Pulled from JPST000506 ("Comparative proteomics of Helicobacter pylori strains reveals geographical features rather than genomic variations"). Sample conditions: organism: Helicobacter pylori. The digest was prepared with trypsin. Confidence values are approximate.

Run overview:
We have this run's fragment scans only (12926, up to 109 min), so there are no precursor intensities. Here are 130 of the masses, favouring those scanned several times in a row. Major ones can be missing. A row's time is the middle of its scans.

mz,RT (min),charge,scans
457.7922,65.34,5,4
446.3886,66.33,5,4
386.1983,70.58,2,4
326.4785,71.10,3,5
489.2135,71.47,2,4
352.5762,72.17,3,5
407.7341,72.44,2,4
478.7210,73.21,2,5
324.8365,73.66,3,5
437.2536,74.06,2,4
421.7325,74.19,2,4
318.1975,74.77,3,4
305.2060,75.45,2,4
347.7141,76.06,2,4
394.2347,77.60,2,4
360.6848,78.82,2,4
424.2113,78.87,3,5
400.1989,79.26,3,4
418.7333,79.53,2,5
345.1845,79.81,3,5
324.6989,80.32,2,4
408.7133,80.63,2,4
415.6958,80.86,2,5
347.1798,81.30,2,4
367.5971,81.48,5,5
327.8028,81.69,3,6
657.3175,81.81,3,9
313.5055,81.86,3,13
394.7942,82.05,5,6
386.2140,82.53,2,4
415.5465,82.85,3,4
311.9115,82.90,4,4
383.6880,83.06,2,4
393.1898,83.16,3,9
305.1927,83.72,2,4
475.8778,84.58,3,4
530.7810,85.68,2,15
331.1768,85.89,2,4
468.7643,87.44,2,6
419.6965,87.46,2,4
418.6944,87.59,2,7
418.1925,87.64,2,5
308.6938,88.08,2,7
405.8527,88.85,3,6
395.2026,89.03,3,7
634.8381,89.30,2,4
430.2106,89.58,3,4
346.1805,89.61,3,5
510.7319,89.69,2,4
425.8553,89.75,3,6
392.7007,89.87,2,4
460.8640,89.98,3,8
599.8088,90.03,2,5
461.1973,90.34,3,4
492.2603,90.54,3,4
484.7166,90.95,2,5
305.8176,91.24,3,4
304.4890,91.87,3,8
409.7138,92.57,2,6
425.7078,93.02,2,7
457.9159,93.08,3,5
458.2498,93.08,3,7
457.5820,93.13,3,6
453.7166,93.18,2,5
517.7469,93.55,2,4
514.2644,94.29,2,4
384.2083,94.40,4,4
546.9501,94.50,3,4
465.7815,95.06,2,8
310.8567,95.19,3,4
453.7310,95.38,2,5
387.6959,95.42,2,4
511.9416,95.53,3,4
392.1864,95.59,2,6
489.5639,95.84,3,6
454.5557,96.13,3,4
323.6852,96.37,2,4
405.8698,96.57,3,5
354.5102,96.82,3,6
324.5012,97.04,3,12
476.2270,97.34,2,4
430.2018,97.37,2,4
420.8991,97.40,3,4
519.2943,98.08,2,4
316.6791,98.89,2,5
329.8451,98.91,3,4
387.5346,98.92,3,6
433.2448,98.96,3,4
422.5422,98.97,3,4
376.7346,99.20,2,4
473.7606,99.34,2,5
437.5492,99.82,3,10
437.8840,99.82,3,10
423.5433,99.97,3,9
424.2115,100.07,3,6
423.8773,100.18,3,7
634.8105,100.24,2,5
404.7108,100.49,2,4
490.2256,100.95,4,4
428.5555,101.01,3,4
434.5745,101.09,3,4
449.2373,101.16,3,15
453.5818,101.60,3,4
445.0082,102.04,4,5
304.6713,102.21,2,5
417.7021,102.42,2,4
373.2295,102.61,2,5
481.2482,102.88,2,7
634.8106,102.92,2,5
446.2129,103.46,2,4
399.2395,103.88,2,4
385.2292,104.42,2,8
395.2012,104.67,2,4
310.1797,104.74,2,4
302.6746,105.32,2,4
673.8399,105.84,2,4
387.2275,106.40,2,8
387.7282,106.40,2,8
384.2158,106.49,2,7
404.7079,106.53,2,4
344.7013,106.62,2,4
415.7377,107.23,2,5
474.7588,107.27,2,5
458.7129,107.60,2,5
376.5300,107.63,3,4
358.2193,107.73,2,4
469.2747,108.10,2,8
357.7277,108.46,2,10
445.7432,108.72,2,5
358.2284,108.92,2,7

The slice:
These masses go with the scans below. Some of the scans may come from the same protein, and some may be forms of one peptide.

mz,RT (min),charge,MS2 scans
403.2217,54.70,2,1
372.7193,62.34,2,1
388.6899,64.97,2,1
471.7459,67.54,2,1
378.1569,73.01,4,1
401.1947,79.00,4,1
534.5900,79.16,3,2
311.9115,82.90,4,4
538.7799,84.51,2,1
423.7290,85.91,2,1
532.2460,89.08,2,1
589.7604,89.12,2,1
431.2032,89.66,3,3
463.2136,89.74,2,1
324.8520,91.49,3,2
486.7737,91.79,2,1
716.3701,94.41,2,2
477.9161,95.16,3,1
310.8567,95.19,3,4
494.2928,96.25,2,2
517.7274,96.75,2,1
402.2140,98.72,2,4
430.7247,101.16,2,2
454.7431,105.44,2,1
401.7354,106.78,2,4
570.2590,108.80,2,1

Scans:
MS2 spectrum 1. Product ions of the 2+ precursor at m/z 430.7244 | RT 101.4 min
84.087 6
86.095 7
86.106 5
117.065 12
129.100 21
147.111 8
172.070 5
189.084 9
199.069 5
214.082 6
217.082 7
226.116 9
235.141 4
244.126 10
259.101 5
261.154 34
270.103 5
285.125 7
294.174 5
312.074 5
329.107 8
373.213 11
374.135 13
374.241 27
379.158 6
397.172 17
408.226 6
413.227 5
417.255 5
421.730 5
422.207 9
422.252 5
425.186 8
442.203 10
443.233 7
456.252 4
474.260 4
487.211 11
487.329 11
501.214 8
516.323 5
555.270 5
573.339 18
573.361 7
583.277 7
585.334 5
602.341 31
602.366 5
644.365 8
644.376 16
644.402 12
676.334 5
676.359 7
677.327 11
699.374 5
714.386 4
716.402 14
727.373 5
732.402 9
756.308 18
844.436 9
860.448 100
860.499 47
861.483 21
Fragment ions:
* 147.111 = y1+ +K
* 261.154 = y2+ +N
* 374.241 = y3+ +I
* 487.329 = y4+ +L
* 602.341 = y5+ +D
* 716.402 = y6+ +N
* 259.101 = b2+ +[+57.0215]-SN
* 374.135 = b3+ +D
* 487.211 = b4+ +L
* 244.126 = y2-NH3+
* 585.334 = y5-NH3+
* 699.374 = y6-NH3+
* 583.277 = b5-NH3+
* 117.065 = a1+
* 421.730 = precursor-H2O++
* 422.207 = precursor-NH3++
* 860.448 = precursor+
* 86.095 = imm(L/I)
Top hit: [+57.0215]-SNDLINK
Posterior probability: 0.85
Other possibilities: another sequence or form - 0.15

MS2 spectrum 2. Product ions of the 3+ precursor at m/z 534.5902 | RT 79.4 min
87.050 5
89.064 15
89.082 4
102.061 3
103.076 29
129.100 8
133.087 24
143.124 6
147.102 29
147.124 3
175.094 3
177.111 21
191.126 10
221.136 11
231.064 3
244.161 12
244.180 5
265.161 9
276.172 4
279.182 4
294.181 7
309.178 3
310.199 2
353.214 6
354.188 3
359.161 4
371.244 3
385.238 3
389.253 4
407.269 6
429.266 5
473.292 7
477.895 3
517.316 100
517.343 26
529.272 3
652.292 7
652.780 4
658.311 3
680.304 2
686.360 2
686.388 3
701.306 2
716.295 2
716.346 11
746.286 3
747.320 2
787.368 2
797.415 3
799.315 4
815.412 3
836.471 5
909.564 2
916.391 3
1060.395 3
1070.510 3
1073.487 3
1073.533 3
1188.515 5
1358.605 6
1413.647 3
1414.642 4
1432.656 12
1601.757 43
Fragment ions:
* 244.161 = y2+ +PK
* 686.388 = y6+
* 815.412 = y7+ +E
* 1188.515 = y10+ +DEE
* 652.292 = y11++ +D
* 716.346 = y12++ +K
* 477.895 = y12+++
* 529.272 = b5+
* 658.311 = b6+ +E
* 916.391 = b8+ +EE
* 1358.605 = b12+
* 797.415 = y7-H2O+
* 1413.647 = y12-H2O+
* 1414.642 = y12-NH3+
Top hit: AVKDDEEEAKNEPK
Posterior probability: 0.90

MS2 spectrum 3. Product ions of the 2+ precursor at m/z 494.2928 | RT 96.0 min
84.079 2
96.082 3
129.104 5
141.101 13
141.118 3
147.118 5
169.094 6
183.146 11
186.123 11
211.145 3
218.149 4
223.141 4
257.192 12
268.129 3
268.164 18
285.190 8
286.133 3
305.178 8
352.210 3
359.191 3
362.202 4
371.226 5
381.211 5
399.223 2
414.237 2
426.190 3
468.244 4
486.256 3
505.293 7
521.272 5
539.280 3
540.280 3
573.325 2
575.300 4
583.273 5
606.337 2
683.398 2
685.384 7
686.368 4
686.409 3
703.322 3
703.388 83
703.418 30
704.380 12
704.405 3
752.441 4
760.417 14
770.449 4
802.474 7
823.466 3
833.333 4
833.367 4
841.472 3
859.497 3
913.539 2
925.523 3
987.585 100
Fragment ions:
* 218.149 = y2+ +AK
* 305.178 = y3+ +S
* 505.293 = y5+ +SL
* 606.337 = y6+ +T
* 703.388 = y7+ +P
* 802.474 = y8+ +V
* 186.123 = b1+ +[+57.0215]-K
* 285.190 = b2+ +V
* 683.398 = b6+
* 770.449 = b7+ +S
* 841.472 = b8+ +A
* 685.384 = y7-H2O+
* 686.368 = y7-NH3+
* 268.164 = b2-NH3+
* 752.441 = b7-H2O+
* 823.466 = b8-H2O+
* 257.192 = a2+
* 359.191 = internal SLSA
* 399.223 = internal PTSL
* 486.256 = internal PTSLS
* 84.079 = imm(K-NH3)
Top hit: [+57.0215]-KVPTSLSAK
Posterior probability: 0.55
Other possibilities: K[+57.0215]VPTSLSAK - 0.30

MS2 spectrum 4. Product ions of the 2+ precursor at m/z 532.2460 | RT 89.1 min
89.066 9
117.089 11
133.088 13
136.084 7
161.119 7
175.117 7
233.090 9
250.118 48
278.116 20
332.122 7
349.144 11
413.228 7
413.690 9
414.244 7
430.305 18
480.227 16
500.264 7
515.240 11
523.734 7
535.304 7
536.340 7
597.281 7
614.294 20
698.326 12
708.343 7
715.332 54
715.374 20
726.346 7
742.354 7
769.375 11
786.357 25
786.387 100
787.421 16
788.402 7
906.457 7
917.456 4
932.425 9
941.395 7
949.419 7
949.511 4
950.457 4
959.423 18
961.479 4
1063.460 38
Fragment ions:
* 175.117 = y1+ +R
* 413.228 = y3+ +HT
* 500.264 = y4+ +S
* 614.294 = y5+ +N
* 786.387 = y7+ +AT
* 278.116 = b2+ +NY
* 349.144 = b3+ +A
* 597.281 = y5-NH3+
* 698.326 = y6-NH3+
* 932.425 = y8-NH3+
* 332.122 = b3-NH3+
* 250.118 = a2+
* 523.734 = precursor-NH3++
Top hit: NYATNSHTR
Posterior probability: 0.99

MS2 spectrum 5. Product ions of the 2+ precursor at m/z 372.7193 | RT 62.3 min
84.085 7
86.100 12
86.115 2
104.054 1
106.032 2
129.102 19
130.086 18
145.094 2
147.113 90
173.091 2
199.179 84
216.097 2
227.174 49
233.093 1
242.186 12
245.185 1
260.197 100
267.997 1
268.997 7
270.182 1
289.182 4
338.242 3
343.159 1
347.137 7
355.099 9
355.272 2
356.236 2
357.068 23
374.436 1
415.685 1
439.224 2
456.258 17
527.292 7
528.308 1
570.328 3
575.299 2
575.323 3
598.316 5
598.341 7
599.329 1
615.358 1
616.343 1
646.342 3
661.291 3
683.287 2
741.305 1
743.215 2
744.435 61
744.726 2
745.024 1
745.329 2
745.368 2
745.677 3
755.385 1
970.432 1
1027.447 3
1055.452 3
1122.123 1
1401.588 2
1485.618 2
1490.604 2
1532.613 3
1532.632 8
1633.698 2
Fragment ions:
* 147.113 = y1+ +K
* 289.182 = y3+ +AA
* 456.258 = b4+
* 527.292 = b5+ +A
* 598.341 = b6+ +A
* 129.102 = y1-H2O+
* 130.086 = y1-NH3+
* 570.328 = y6-H2O+
* 439.224 = b4-NH3+
* 744.435 = precursor+
Top hit: RALDAAK
Posterior probability: 0.55
Other possibilities: another sequence or form - 0.45

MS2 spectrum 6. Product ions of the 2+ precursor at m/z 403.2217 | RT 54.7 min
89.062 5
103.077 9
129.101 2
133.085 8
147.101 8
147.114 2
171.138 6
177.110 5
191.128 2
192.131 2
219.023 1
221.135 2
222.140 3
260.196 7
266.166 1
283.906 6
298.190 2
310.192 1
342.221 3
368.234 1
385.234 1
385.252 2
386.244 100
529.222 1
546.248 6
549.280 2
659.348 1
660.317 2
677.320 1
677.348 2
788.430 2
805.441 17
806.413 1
Fragment ions:
* 147.114 = y1+ +K
* 260.196 = y2+ +L
* 549.280 = y5+ +SSD
* 677.348 = y6+ +Q
* 546.248 = b5+
* 659.348 = b6+ +L
* 129.101 = y1-H2O+
* 660.317 = y6-NH3+
* 529.222 = b5-NH3+
* 805.441 = precursor+
Top hit: KQSSDLK
Posterior probability: 0.45
Other possibilities: KQSSDIK - 0.45

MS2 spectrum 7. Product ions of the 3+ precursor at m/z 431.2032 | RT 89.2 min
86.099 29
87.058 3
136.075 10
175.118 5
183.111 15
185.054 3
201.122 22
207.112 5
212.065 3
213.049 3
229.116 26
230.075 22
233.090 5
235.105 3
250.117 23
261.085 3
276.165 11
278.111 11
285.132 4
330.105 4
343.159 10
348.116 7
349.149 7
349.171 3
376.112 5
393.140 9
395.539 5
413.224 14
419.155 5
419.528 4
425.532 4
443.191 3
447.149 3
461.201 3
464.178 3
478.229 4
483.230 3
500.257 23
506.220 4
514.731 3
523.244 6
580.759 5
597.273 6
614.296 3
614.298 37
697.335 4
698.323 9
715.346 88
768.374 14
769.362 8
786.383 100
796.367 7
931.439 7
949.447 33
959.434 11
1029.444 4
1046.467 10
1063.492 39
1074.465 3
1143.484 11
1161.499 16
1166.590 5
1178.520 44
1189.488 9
Compared with scan 4, this peptide measures about 228.11 Da heavier. The peaks in common include scan 4's y1+, y3+, y4+, y5+ and y7+. Moved by the same mass: that scan's b2+ to 506.220 (b4+ here).
Fragment ions:
* 175.118 = y1+ +R
* 276.165 = y2+ +T
* 413.224 = y3+ +H
* 500.257 = y4+ +S
* 614.298 = y5+ +N
* 715.346 = y6+ +T
* 786.383 = y7+ +A
* 949.447 = y8+ +Y
* 1063.492 = y9+ +N
* 1178.520 = y10+ +D
* 229.116 = b2+ +LD
* 343.159 = b3+ +N
* 506.220 = b4+ +Y
* 483.230 = y4-NH3+
* 597.273 = y5-NH3+
* 697.335 = y6-H2O+
* 698.323 = y6-NH3+
* 349.171 = y6-H2O++
* 768.374 = y7-H2O+
* 769.362 = y7-NH3+
* 931.439 = y8-H2O+
* 1046.467 = y9-NH3+
* 523.244 = y9-H2O++
* 1161.499 = y10-NH3+
* 580.759 = y10-H2O++
* 201.122 = a2+
* 478.229 = a4+
* 425.532 = precursor-NH3+++
* 207.112 = internal YA-CO
* 230.075 = internal DN
* 235.105 = internal YA
* 250.117 = internal NY-CO
* 278.111 = internal NY
* 349.149 = internal NYA
* 393.140 = internal DNY
* 464.178 = internal DNYA
* 136.075 = imm(Y)
Top hit: LDNYATNSHTR
Posterior probability: 0.99

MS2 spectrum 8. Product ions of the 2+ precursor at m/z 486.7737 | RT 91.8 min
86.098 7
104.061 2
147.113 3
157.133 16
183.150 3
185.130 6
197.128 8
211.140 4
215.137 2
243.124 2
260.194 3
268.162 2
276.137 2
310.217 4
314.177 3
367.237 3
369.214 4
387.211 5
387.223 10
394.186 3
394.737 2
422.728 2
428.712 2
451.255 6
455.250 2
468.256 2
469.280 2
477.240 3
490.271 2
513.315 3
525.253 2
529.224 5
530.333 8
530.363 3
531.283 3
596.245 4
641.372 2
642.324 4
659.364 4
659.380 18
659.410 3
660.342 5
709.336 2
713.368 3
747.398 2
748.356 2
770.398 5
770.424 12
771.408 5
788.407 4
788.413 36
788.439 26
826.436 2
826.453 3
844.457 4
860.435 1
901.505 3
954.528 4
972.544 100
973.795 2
Fragment ions:
* 147.113 = y1+ +K
* 260.194 = y2+ +L
* 530.333 = y4+ +NR
* 659.380 = y5+ +E
* 788.413 = y6+ +E
* 901.505 = y7+ +L
* 451.255 = y7++
* 185.130 = b2+ +AL
* 713.368 = b6+
* 826.436 = b7+ +L
* 513.315 = y4-NH3+
* 641.372 = y5-H2O+
* 770.424 = y6-H2O+
* 771.408 = y6-NH3+
* 157.133 = a2+
* 972.544 = precursor+
* 86.098 = imm(L/I)
Top hit: ALEENRLK
Posterior probability: 0.99

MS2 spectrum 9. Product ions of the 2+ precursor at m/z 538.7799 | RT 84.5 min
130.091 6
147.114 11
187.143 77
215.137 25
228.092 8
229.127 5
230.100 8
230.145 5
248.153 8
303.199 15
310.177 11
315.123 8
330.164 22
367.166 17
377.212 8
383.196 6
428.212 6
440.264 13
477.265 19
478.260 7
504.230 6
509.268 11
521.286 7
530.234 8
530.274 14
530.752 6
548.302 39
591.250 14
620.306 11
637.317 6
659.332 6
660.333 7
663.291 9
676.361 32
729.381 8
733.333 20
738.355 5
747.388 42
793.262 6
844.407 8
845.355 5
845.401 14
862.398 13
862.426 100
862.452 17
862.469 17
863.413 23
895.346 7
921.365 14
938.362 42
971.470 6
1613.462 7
Fragment ions:
* 147.114 = y1+ +K
* 477.265 = y4+ +TQT
* 548.302 = y5+ +A
* 676.361 = y6+ +Q
* 747.388 = y7+ +A
* 862.426 = y8+ +D
* 215.137 = b2+ +TL
* 330.164 = b3+ +D
* 230.145 = y2-H2O+
* 659.332 = y6-NH3+
* 729.381 = y7-H2O+
* 844.407 = y8-H2O+
* 845.401 = y8-NH3+
* 383.196 = b4-H2O+
* 187.143 = a2+
* 530.274 = precursor-NH3++
* 428.212 = internal LDAQ
Top hit: TLDAQATQTK
Posterior probability: 0.60
Other possibilities: TLDAQTAQTK - 0.40

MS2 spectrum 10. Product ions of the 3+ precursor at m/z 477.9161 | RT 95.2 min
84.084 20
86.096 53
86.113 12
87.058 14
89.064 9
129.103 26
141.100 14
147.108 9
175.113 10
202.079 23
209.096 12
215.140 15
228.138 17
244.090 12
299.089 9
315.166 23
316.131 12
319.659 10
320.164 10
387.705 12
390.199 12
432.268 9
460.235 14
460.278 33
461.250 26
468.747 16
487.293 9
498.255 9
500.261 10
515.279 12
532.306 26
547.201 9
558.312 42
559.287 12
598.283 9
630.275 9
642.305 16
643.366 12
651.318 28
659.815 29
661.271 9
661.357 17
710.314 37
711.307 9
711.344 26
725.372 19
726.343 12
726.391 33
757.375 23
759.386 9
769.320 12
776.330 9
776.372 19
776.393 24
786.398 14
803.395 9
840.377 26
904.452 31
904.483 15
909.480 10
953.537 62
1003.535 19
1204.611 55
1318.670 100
Fragment ions:
* 390.199 = y3+ +NEK
* 661.357 = y6+ +GTI
* 776.372 = y7+ +D
* 904.483 = y8+ +K
* 1003.535 = y9+ +V
* 559.287 = y10++ +N
* 1204.611 = y11+ +S
* 1318.670 = y12+ +N
* 228.138 = b2+ +IN
* 315.166 = b3+ +S
* 129.103 = y1-H2O+
* 651.318 = y12-NH3++
* 86.096 = imm(L/I)
Top hit: INSNVKDGTINEK
Posterior probability: 0.99

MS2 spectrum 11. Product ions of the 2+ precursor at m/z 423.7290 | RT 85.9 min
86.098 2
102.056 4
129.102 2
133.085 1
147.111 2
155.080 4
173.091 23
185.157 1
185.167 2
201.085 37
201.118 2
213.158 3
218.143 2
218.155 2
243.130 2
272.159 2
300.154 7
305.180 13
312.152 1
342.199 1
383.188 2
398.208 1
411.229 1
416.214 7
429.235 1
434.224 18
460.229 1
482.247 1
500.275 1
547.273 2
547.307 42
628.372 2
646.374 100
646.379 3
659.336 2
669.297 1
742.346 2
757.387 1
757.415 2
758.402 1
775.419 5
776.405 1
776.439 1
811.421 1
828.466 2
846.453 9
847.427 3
Fragment ions:
* 147.111 = y1+ +K
* 305.180 = y3+ +SA
* 434.224 = y4+ +E
* 547.307 = y5+ +I
* 646.379 = y6+ +V
* 775.419 = y7+ +E
* 201.085 = b2+ +AE
* 300.154 = b3+ +V
* 129.102 = y1-H2O+
* 416.214 = y4-H2O+
* 628.372 = y6-H2O+
* 757.415 = y7-H2O+
* 758.402 = y7-NH3+
* 173.091 = a2+
* 272.159 = a3+
* 846.453 = precursor+
* 213.158 = internal VI
* 342.199 = internal EVI
* 429.235 = internal VIES
* 86.098 = imm(L/I)
* 102.056 = imm(E)
Top hit: AEVIESAK
Posterior probability: 0.99

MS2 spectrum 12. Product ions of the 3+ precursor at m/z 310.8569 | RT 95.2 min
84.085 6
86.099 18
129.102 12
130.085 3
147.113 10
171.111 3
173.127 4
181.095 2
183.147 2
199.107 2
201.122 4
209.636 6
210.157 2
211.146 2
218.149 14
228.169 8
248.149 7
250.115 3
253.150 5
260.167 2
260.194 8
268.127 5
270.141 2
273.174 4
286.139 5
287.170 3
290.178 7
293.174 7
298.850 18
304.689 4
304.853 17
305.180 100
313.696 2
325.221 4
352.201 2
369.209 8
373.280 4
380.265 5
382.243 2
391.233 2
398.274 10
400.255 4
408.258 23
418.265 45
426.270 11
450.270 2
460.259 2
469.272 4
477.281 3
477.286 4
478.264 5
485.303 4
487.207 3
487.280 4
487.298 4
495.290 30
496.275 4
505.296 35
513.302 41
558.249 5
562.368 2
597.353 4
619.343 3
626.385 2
Fragment ions:
* 147.113 = y1+ +K
* 218.149 = y2+ +A
* 305.180 = y3+ +S
* 418.265 = y4+ +L
* 209.636 = y4++
* 505.296 = y5+ +S
* 253.150 = y5++
* 352.201 = y7++ +PT
* 228.169 = b2+ +KV
* 325.221 = b3+ +P
* 426.270 = b4+ +T
* 513.302 = b5+ +S
* 626.385 = b6+ +L
* 313.696 = b6++
* 129.102 = y1-H2O+
* 130.085 = y1-NH3+
* 201.122 = y2-NH3+
* 287.170 = y3-H2O+
* 400.255 = y4-H2O+
* 487.280 = y5-H2O+
* 210.157 = b2-H2O+
* 211.146 = b2-NH3+
* 408.258 = b4-H2O+
* 495.290 = b5-H2O+
* 496.275 = b5-NH3+
* 248.149 = b5-H2O++
* 304.689 = b6-H2O++
* 398.274 = a4+
* 485.303 = a5+
* 304.853 = precursor-H2O+++
* 171.111 = internal PT-CO
* 181.095 = internal PT-H2O
* 199.107 = internal PT
* 268.127 = internal PTS-H2O
* 286.139 = internal PTS
Top hit: KVPTSLSAK
Posterior probability: 0.99

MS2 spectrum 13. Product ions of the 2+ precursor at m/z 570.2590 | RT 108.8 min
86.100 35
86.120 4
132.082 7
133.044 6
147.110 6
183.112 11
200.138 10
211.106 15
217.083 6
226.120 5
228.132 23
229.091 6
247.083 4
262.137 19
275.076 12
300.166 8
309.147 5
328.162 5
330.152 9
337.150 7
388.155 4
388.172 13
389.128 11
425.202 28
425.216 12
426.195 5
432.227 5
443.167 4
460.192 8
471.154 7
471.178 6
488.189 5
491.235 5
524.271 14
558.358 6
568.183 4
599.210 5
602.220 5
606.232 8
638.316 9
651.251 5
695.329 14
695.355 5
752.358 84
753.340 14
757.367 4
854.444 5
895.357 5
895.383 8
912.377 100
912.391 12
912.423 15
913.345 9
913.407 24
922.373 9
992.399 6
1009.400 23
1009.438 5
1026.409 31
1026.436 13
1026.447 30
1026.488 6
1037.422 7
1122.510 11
Fragment ions:
* 147.110 = y1+ +K
* 262.137 = y2+ +D
* 425.202 = y3+ +Y
* 524.271 = y4+ +V
* 638.316 = y5+ +N
* 695.329 = y6+ +G
* 752.358 = y7+ +G
* 912.391 = y8+ +C[+57.0215]
* 1026.436 = y9+ +N
* 228.132 = b2+ +IN
* 388.172 = b3+ +C[+57.0215]
* 895.357 = y8-NH3+
* 1009.400 = y9-NH3+
* 211.106 = b2-NH3+
* 200.138 = a2+
* 229.091 = internal GGN
* 328.162 = internal GGNV
* 133.044 = imm(C(cam))
Top hit: INC[+57.0215]GGNVYDK
Posterior probability: 0.99

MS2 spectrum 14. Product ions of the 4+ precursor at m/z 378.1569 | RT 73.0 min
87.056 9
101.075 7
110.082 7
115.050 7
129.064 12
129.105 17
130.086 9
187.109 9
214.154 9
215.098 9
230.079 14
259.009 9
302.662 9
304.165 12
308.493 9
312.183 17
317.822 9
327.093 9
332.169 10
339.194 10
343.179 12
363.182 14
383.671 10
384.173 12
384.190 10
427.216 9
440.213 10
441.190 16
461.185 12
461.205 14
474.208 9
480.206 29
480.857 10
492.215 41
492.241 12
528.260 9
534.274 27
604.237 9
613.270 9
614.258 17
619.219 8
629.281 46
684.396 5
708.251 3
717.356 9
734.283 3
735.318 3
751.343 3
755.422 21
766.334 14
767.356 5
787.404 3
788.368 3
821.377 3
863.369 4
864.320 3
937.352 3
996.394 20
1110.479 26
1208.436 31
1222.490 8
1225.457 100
Fragment ions:
* 363.182 = y3+ +GMR
* 492.215 = y4+ +E
* 629.281 = y5+ +H
* 766.334 = y6+ +H
* 383.671 = y6++
* 441.190 = y7++ +D
* 996.394 = y8+ +D
* 1225.457 = y10+ +DN
* 461.185 = y12+++ +GV
* 480.206 = y13+++ +G
* 129.064 = b2+ +AG
* 474.208 = y4-H2O+
* 863.369 = y7-H2O+
* 1208.436 = y10-NH3+
* 604.237 = y10-H2O++
* 864.320 = b9-NH3+
* 115.050 = internal GG
* 87.056 = imm(N)
Top hit: AGGVDNDDHHEGMR
Posterior probability: 0.99

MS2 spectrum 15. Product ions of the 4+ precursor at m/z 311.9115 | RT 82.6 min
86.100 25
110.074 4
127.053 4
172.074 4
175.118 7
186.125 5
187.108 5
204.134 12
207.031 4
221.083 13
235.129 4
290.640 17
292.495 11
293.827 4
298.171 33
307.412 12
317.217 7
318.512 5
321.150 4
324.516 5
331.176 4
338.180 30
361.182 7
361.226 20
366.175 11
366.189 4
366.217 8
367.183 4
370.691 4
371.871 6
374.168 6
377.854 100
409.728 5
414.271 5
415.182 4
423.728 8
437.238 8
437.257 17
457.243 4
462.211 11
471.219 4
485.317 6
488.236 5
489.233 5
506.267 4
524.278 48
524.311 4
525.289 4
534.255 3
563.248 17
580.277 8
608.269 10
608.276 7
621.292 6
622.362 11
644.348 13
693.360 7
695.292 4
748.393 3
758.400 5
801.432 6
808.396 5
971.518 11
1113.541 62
Fragment ions:
* 175.118 = y1+ +R
* 338.180 = y2+ +Y
* 437.257 = y3+ +V
* 524.278 = y4+ +S
* 331.176 = y5++ +H
* 758.400 = y6+ +P
* 971.518 = y8+ +GR
* 324.516 = y8+++
* 377.854 = y9+++ +C[+57.0215]
* 361.182 = b6++
* 808.396 = b7+ +S
* 321.150 = y2-NH3+
* 506.267 = y4-H2O+
* 370.691 = y6-H2O++
* 1113.541 = y9-H2O+
* 307.412 = precursor-H2O++++
* 187.108 = internal SV
* 110.074 = imm(H)
Top hit: IC[+57.0215]GRPHSVYR
Posterior probability: 0.99

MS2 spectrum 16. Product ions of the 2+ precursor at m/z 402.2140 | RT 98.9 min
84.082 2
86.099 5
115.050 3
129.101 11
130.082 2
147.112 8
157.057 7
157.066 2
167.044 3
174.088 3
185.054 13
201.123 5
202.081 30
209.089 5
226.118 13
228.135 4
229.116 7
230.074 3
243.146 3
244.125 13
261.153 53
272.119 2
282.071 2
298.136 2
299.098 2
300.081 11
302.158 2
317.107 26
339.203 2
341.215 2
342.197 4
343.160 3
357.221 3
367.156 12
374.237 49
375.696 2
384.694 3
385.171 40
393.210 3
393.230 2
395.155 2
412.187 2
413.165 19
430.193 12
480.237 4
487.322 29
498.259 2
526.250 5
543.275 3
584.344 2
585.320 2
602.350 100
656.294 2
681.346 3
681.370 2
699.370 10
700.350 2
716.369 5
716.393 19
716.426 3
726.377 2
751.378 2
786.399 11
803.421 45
Compared with scan 1, this peptide measures about 57.02 Da lighter. The peaks in common include scan 1's y1+, y2+, y3+, y4+, y5+ and y6+. Shifted by that mass: scan 1's b2+ to 202.081, b3+ to 317.107, b4+ to 430.193.
Fragment ions:
* 147.112 = y1+ +K
* 261.153 = y2+ +N
* 374.237 = y3+ +I
* 487.322 = y4+ +L
* 602.350 = y5+ +D
* 716.393 = y6+ +N
* 202.081 = b2+ +SN
* 317.107 = b3+ +D
* 430.193 = b4+ +L
* 543.275 = b5+ +I
* 129.101 = y1-H2O+
* 244.125 = y2-NH3+
* 584.344 = y5-H2O+
* 585.320 = y5-NH3+
* 699.370 = y6-NH3+
* 185.054 = b2-NH3+
* 299.098 = b3-H2O+
* 300.081 = b3-NH3+
* 412.187 = b4-H2O+
* 413.165 = b4-NH3+
* 526.250 = b5-NH3+
* 174.088 = a2+
* 393.210 = precursor-H2O++
* 803.421 = precursor+
* 201.123 = internal DL-CO
* 228.135 = internal IN
* 229.116 = internal DL
* 230.074 = internal ND
* 341.215 = internal LIN
* 343.160 = internal NDL
* 86.099 = imm(L/I)
Top hit: SNDLINK
Posterior probability: 0.99

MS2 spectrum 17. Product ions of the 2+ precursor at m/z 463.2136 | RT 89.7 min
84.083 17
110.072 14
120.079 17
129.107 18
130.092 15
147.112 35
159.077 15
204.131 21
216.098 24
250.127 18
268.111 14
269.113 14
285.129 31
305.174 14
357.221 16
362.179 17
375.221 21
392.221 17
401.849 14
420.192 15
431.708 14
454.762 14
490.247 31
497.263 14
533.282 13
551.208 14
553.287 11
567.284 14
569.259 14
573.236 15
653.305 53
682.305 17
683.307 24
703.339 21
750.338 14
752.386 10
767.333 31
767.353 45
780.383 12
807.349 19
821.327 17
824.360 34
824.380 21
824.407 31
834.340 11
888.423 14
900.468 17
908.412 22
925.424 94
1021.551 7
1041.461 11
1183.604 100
Fragment ions:
* 147.112 = y1+ +K
* 375.221 = y3+ +EV
* 490.247 = y4+ +D
* 653.305 = y5+ +Y
* 767.353 = y6+ +N
* 824.380 = y7+ +G
* 159.077 = b2+ +TG
* 551.208 = b5+ +NYD
* 750.338 = y6-NH3+
* 807.349 = y7-NH3+
* 925.424 = precursor+
Top hit: TGNYDEVK
Posterior probability: 0.99

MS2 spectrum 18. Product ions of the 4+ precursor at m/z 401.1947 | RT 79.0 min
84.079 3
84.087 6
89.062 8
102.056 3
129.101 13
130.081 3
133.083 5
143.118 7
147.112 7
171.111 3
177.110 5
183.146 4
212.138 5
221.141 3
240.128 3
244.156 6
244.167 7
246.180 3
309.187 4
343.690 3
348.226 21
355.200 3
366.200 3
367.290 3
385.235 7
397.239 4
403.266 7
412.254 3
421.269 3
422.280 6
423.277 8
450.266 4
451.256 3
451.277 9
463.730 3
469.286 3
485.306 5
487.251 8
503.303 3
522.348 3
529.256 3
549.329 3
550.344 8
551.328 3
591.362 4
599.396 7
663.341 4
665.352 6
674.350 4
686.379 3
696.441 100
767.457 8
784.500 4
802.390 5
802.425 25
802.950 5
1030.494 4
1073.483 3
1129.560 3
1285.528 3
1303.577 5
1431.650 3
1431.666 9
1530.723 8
Fragment ions:
* 147.112 = y1+ +K
* 244.167 = y2+ +P
* 487.251 = y4+ +NE
* 686.379 = y6+ +AK
* 343.690 = y6++
* 1303.577 = y11+
* 1431.666 = y12+ +K
* 1530.723 = y13+ +V
* 171.111 = b2+ +AV
* 529.256 = b5+ +KDD
* 129.101 = y1-H2O+
* 355.200 = y3-H2O+
* 463.730 = y8-H2O++
* 143.118 = a2+
* 84.079 = imm(K-NH3)
* 102.056 = imm(E)
Top hit: AVKDDEEEAKNEPK
Posterior probability: 0.99

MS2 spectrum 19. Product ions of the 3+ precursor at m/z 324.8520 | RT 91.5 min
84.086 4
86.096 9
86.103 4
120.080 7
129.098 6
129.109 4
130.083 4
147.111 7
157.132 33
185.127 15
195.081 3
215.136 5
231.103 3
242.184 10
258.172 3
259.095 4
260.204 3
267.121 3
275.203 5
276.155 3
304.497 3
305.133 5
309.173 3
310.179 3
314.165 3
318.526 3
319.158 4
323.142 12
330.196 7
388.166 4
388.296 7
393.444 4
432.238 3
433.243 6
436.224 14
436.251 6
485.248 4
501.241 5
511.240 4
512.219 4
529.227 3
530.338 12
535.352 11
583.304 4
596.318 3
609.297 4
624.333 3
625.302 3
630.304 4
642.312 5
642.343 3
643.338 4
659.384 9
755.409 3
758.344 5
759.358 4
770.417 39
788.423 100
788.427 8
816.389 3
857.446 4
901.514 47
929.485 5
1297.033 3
Same neutral mass as scan 8, in a different charge state and at about the same time. Shared peaks include scan 8's b2+, y1+, y4+, y5+, y6+ and y7+.
Fragment ions:
* 147.111 = y1+ +K
* 530.338 = y4+ +NRL
* 659.384 = y5+ +E
* 330.196 = y5++
* 788.427 = y6+ +E
* 901.514 = y7+ +L
* 185.127 = b2+ +AL
* 314.165 = b3+ +E
* 242.184 = y2-H2O+
* 770.417 = y6-H2O+
* 157.132 = a2+
* 86.096 = imm(L/I)
Top hit: ALEENRLK
Posterior probability: 0.99

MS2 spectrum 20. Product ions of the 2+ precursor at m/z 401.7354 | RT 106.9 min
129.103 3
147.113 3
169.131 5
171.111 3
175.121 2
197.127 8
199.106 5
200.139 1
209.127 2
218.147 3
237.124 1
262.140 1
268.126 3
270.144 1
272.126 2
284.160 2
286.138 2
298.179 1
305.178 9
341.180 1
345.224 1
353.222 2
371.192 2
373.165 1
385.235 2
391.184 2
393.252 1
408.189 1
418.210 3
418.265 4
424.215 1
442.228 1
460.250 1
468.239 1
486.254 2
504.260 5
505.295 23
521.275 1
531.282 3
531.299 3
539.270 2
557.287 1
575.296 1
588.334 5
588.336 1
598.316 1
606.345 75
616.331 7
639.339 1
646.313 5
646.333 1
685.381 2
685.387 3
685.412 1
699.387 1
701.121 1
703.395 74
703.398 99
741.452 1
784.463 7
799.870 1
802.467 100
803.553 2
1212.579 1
Relative to scan 12, this peptide measures about 128.09 Da lighter. Recurring here: scan 12's y1+, y2+, y3+, y4+ and y5+. Moved by the same mass: scan 12's b3+ to 197.127 (b2+ here), b4+ to 298.179 (b3+ here).
Fragment ions:
* 147.113 = y1+ +K
* 218.147 = y2+ +A
* 305.178 = y3+ +S
* 418.265 = y4+ +L
* 505.295 = y5+ +S
* 606.345 = y6+ +T
* 703.398 = y7+ +P
* 197.127 = b2+ +VP
* 298.179 = b3+ +T
* 129.103 = y1-H2O+
* 200.139 = y2-H2O+
* 588.336 = y6-H2O+
* 685.387 = y7-H2O+
* 169.131 = a2+
* 802.467 = precursor+
* 171.111 = internal PT-CO
* 199.106 = internal PT
* 268.126 = internal PTS-H2O
* 286.138 = internal PTS
* 486.254 = internal PTSLS
Top hit: VPTSLSAK
Posterior probability: 0.99

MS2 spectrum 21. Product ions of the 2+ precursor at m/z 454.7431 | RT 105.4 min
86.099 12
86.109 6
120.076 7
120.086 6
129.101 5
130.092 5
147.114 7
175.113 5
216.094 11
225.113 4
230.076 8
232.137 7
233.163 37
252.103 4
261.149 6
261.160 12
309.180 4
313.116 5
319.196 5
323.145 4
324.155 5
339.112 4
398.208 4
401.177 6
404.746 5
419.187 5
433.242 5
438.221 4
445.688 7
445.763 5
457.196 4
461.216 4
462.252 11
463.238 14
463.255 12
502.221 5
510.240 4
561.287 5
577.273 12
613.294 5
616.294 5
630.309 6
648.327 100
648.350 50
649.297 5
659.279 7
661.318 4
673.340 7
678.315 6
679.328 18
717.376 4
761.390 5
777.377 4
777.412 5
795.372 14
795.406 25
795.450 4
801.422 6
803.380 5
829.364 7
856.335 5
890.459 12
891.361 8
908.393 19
Fragment ions:
* 147.114 = y1+ +K
* 319.196 = y3+ +AT
* 433.242 = y4+ +N
* 648.327 = y6+ +SQ
* 795.406 = y7+ +F
* 398.208 = y7++
* 261.160 = b2+ +LF
* 661.318 = b6+
* 129.101 = y1-H2O+
* 630.309 = y6-H2O+
* 777.377 = y7-H2O+
* 233.163 = a2+
* 401.177 = internal SQNA
* 86.099 = imm(L/I)
Top hit: LFSQNATK
Posterior probability: 0.98

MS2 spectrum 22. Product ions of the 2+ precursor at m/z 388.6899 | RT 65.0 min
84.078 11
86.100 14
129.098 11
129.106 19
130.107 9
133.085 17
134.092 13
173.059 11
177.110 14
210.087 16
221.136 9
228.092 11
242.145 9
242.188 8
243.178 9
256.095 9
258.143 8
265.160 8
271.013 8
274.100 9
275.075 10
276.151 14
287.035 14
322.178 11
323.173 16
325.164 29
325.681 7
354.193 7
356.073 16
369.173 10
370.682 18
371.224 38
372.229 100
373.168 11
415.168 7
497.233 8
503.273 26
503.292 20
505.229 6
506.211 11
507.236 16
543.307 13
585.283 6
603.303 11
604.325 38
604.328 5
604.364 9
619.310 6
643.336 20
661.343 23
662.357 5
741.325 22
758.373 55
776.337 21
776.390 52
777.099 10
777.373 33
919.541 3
Fragment ions:
* 276.151 = y2+ +EK
* 503.273 = y4+ +IN
* 604.328 = y5+ +T
* 661.343 = y6+ +G
* 274.100 = b3+ +DGT
* 258.143 = y2-H2O+
* 373.168 = y3-NH3+
* 643.336 = y6-H2O+
* 369.173 = b4-H2O+
Top hit: DGTINEK
Posterior probability: 0.75
Other possibilities: another sequence or form - 0.25

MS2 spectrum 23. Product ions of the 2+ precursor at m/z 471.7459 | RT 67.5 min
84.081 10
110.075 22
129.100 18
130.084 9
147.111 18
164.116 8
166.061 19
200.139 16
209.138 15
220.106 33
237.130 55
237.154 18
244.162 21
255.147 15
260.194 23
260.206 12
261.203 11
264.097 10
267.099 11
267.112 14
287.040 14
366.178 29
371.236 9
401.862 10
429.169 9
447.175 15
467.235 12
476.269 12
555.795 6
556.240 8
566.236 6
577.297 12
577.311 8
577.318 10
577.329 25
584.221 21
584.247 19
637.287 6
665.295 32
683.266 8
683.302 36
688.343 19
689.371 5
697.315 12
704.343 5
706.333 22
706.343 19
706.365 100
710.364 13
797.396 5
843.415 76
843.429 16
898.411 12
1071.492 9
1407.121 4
Fragment ions:
* 147.111 = y1+ +K
* 260.194 = y2+ +I
* 476.269 = y4+ +SE
* 577.318 = y5+ +T
* 706.365 = y6+ +E
* 843.415 = y7+ +H
* 237.130 = b2+ +VH
* 366.178 = b3+ +E
* 683.302 = b6+ +TSE
* 129.100 = y1-H2O+
* 130.084 = y1-NH3+
* 371.236 = y3-H2O+
* 688.343 = y6-H2O+
* 665.295 = b6-H2O+
* 209.138 = a2+
* 84.081 = imm(K-NH3)
Top hit: VHETSEIK
Posterior probability: 0.99

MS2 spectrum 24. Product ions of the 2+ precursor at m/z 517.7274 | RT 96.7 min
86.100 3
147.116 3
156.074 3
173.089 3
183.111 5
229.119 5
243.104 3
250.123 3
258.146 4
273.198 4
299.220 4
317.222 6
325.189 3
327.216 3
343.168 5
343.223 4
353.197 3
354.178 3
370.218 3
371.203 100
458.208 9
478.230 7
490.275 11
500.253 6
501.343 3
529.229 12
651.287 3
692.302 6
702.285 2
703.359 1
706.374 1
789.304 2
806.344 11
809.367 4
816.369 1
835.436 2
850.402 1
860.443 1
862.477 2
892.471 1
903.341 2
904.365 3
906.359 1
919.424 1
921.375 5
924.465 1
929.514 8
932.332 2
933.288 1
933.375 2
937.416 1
Relative to scan 7, this peptide measures about 257.15 Da lighter. Recurring here: that scan's b2+ and b3+. Moved by the same mass: that scan's y3+ to 156.074 (y1+ here), y4+ to 243.104 (y2+ here), y6+ to 458.208 (y4+ here), y7+ to 529.229 (y5+ here), y8+ to 692.302 (y6+ here).
Fragment ions:
* 156.074 = y1+ +H
* 243.104 = y2+ +S
* 458.208 = y4+ +TN
* 529.229 = y5+ +A
* 692.302 = y6+ +Y
* 806.344 = y7+ +N
* 921.375 = y8+ +D
* 229.119 = b2+ +LD
* 343.168 = b3+ +N
* 789.304 = y7-NH3+
* 903.341 = y8-H2O+
Top hit: LDNYATNSH
Posterior probability: 0.99

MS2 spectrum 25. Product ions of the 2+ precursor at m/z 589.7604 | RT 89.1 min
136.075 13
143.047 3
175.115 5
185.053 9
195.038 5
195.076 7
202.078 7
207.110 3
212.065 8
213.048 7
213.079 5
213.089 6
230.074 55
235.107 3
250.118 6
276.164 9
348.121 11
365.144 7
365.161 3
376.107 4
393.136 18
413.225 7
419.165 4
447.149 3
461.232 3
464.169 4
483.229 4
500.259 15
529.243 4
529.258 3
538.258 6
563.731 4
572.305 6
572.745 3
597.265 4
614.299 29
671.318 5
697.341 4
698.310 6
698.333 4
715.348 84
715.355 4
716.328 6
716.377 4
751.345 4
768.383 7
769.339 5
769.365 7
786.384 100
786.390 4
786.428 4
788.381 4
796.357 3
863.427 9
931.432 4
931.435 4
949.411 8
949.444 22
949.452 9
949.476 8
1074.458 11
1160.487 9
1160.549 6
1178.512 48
Relative to scan 7, the neutral mass is about 113.08 Da lighter. Recurring here: scan 7's y2+, y3+, y4+, y5+, y6+, y7+ and y8+. Shifted by that mass: that scan's b3+ to 230.074 (b2+ here), b4+ to 393.136 (b3+ here).
Fragment ions:
* 276.164 = y2+ +TR
* 413.225 = y3+ +H
* 500.259 = y4+ +S
* 614.299 = y5+ +N
* 715.348 = y6+ +T
* 786.384 = y7+ +A
* 949.452 = y8+ +Y
* 230.074 = b2+ +DN
* 393.136 = b3+ +Y
* 464.169 = b4+ +A
* 483.229 = y4-NH3+
* 597.265 = y5-NH3+
* 697.341 = y6-H2O+
* 698.310 = y6-NH3+
* 768.383 = y7-H2O+
* 769.365 = y7-NH3+
* 931.435 = y8-H2O+
* 212.065 = b2-H2O+
* 213.048 = b2-NH3+
* 376.107 = b3-NH3+
* 447.149 = b4-NH3+
* 365.144 = a3+
* 1178.512 = precursor+
* 235.107 = internal YA
* 136.075 = imm(Y)
Top hit: DNYATNSHTR
Posterior probability: 0.99

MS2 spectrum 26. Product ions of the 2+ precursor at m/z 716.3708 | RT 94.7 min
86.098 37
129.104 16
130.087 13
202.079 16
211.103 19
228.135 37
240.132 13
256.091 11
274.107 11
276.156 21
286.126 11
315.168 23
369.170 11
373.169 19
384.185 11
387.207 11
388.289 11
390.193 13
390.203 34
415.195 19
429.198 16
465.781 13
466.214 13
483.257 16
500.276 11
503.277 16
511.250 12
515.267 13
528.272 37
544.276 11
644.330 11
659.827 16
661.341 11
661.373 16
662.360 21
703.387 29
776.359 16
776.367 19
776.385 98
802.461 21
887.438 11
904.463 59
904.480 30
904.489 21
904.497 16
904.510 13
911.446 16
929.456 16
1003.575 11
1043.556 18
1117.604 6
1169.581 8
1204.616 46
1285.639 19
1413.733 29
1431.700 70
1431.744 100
The same neutral mass as scan 10, at another charge and at about the same time. Recurring here: that scan's b2+, b3+, y3+, y6+, y7+, y8+ and y11+.
Fragment ions:
* 276.156 = y2+ +EK
* 390.203 = y3+ +N
* 503.277 = y4+ +I
* 661.341 = y6+ +GT
* 776.385 = y7+ +D
* 904.480 = y8+ +K
* 1117.604 = y10+ +NV
* 1204.616 = y11+ +S
* 659.827 = y12++ +N
* 228.135 = b2+ +IN
* 315.168 = b3+ +S
* 528.272 = b5+ +NV
* 929.456 = b9+
* 1285.639 = b12+ +INE
* 129.104 = y1-H2O+
* 130.087 = y1-NH3+
* 373.169 = y3-NH3+
* 644.330 = y6-NH3+
* 887.438 = y8-NH3+
* 511.250 = b5-NH3+
* 911.446 = b9-H2O+
* 1431.744 = precursor+
* 415.195 = internal NSNV
* 86.098 = imm(L/I)
Top hit: INSNVKDGTINEK
Posterior probability: 0.99

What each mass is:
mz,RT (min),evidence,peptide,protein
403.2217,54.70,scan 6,KQSSDLK (I or L uncertain),cagA
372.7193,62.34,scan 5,RALDAAK (uncertain),-
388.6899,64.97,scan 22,DGTINEK (uncertain),"a variant or close relative of cagA, if the peptide is right"
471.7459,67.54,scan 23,VHETSEIK,a variant or close relative of tatA
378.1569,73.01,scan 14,AGGVDNDDHHEGMR,a variant or close relative of RelA/SpoT family protein (A0A7K1P1Q0)
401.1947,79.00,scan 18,AVKDDEEEAKNEPK,tatA
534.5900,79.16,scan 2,AVKDDEEEAKNEPK,tatA
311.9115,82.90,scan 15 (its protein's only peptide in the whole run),IC[+57.0215]GRPHSVYR,rpsZ (rests on one peptide)
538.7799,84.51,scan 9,TLDAQATQTK (uncertain),"tatA, if the peptide is right"
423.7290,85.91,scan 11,AEVIESAK,Putative L-lactate dehydrogenase subunit YkgG (A0A238GTJ9)
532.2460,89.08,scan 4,NYATNSHTR,a variant or close relative of cagA
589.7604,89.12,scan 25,DNYATNSHTR,a variant or close relative of cagA
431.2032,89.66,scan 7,LDNYATNSHTR,a variant or close relative of cagA
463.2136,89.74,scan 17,TGNYDEVK,cagA
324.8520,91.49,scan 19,ALEENRLK,dapD
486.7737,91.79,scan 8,ALEENRLK,dapD
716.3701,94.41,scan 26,INSNVKDGTINEK,a variant or close relative of cagA
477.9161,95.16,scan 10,INSNVKDGTINEK,a variant or close relative of cagA
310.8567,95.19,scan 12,KVPTSLSAK,cagA
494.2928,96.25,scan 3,[+57.0215]-KVPTSLSAK (site uncertain),cagA
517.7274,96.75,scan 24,LDNYATNSH,a variant or close relative of cagA
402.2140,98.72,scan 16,SNDLINK,a variant or close relative of cagA
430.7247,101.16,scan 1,[+57.0215]-SNDLINK,a variant or close relative of cagA
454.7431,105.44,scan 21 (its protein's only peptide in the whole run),LFSQNATK,Osmoprotection protein (A0AAC8SAZ2) (rests on one peptide)
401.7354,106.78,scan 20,VPTSLSAK,cagA
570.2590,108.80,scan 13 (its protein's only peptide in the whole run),INC[+57.0215]GGNVYDK,uvrD (rests on one peptide)

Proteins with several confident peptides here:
- Scans 1, 3, 4, 6, 7, 10, 12, 16, 17, 20, 24, 25 and 26: 10 peptides of Cytotoxin associated protein A (cagA, Q60FQ7) or of its close relatives. Scan 22 may belong here too.
- Scans 2, 18 and 23: 2 peptides of Sec-independent protein translocase protein TatA (tatA, O25088) or of its close relatives. Scan 9 may belong here too.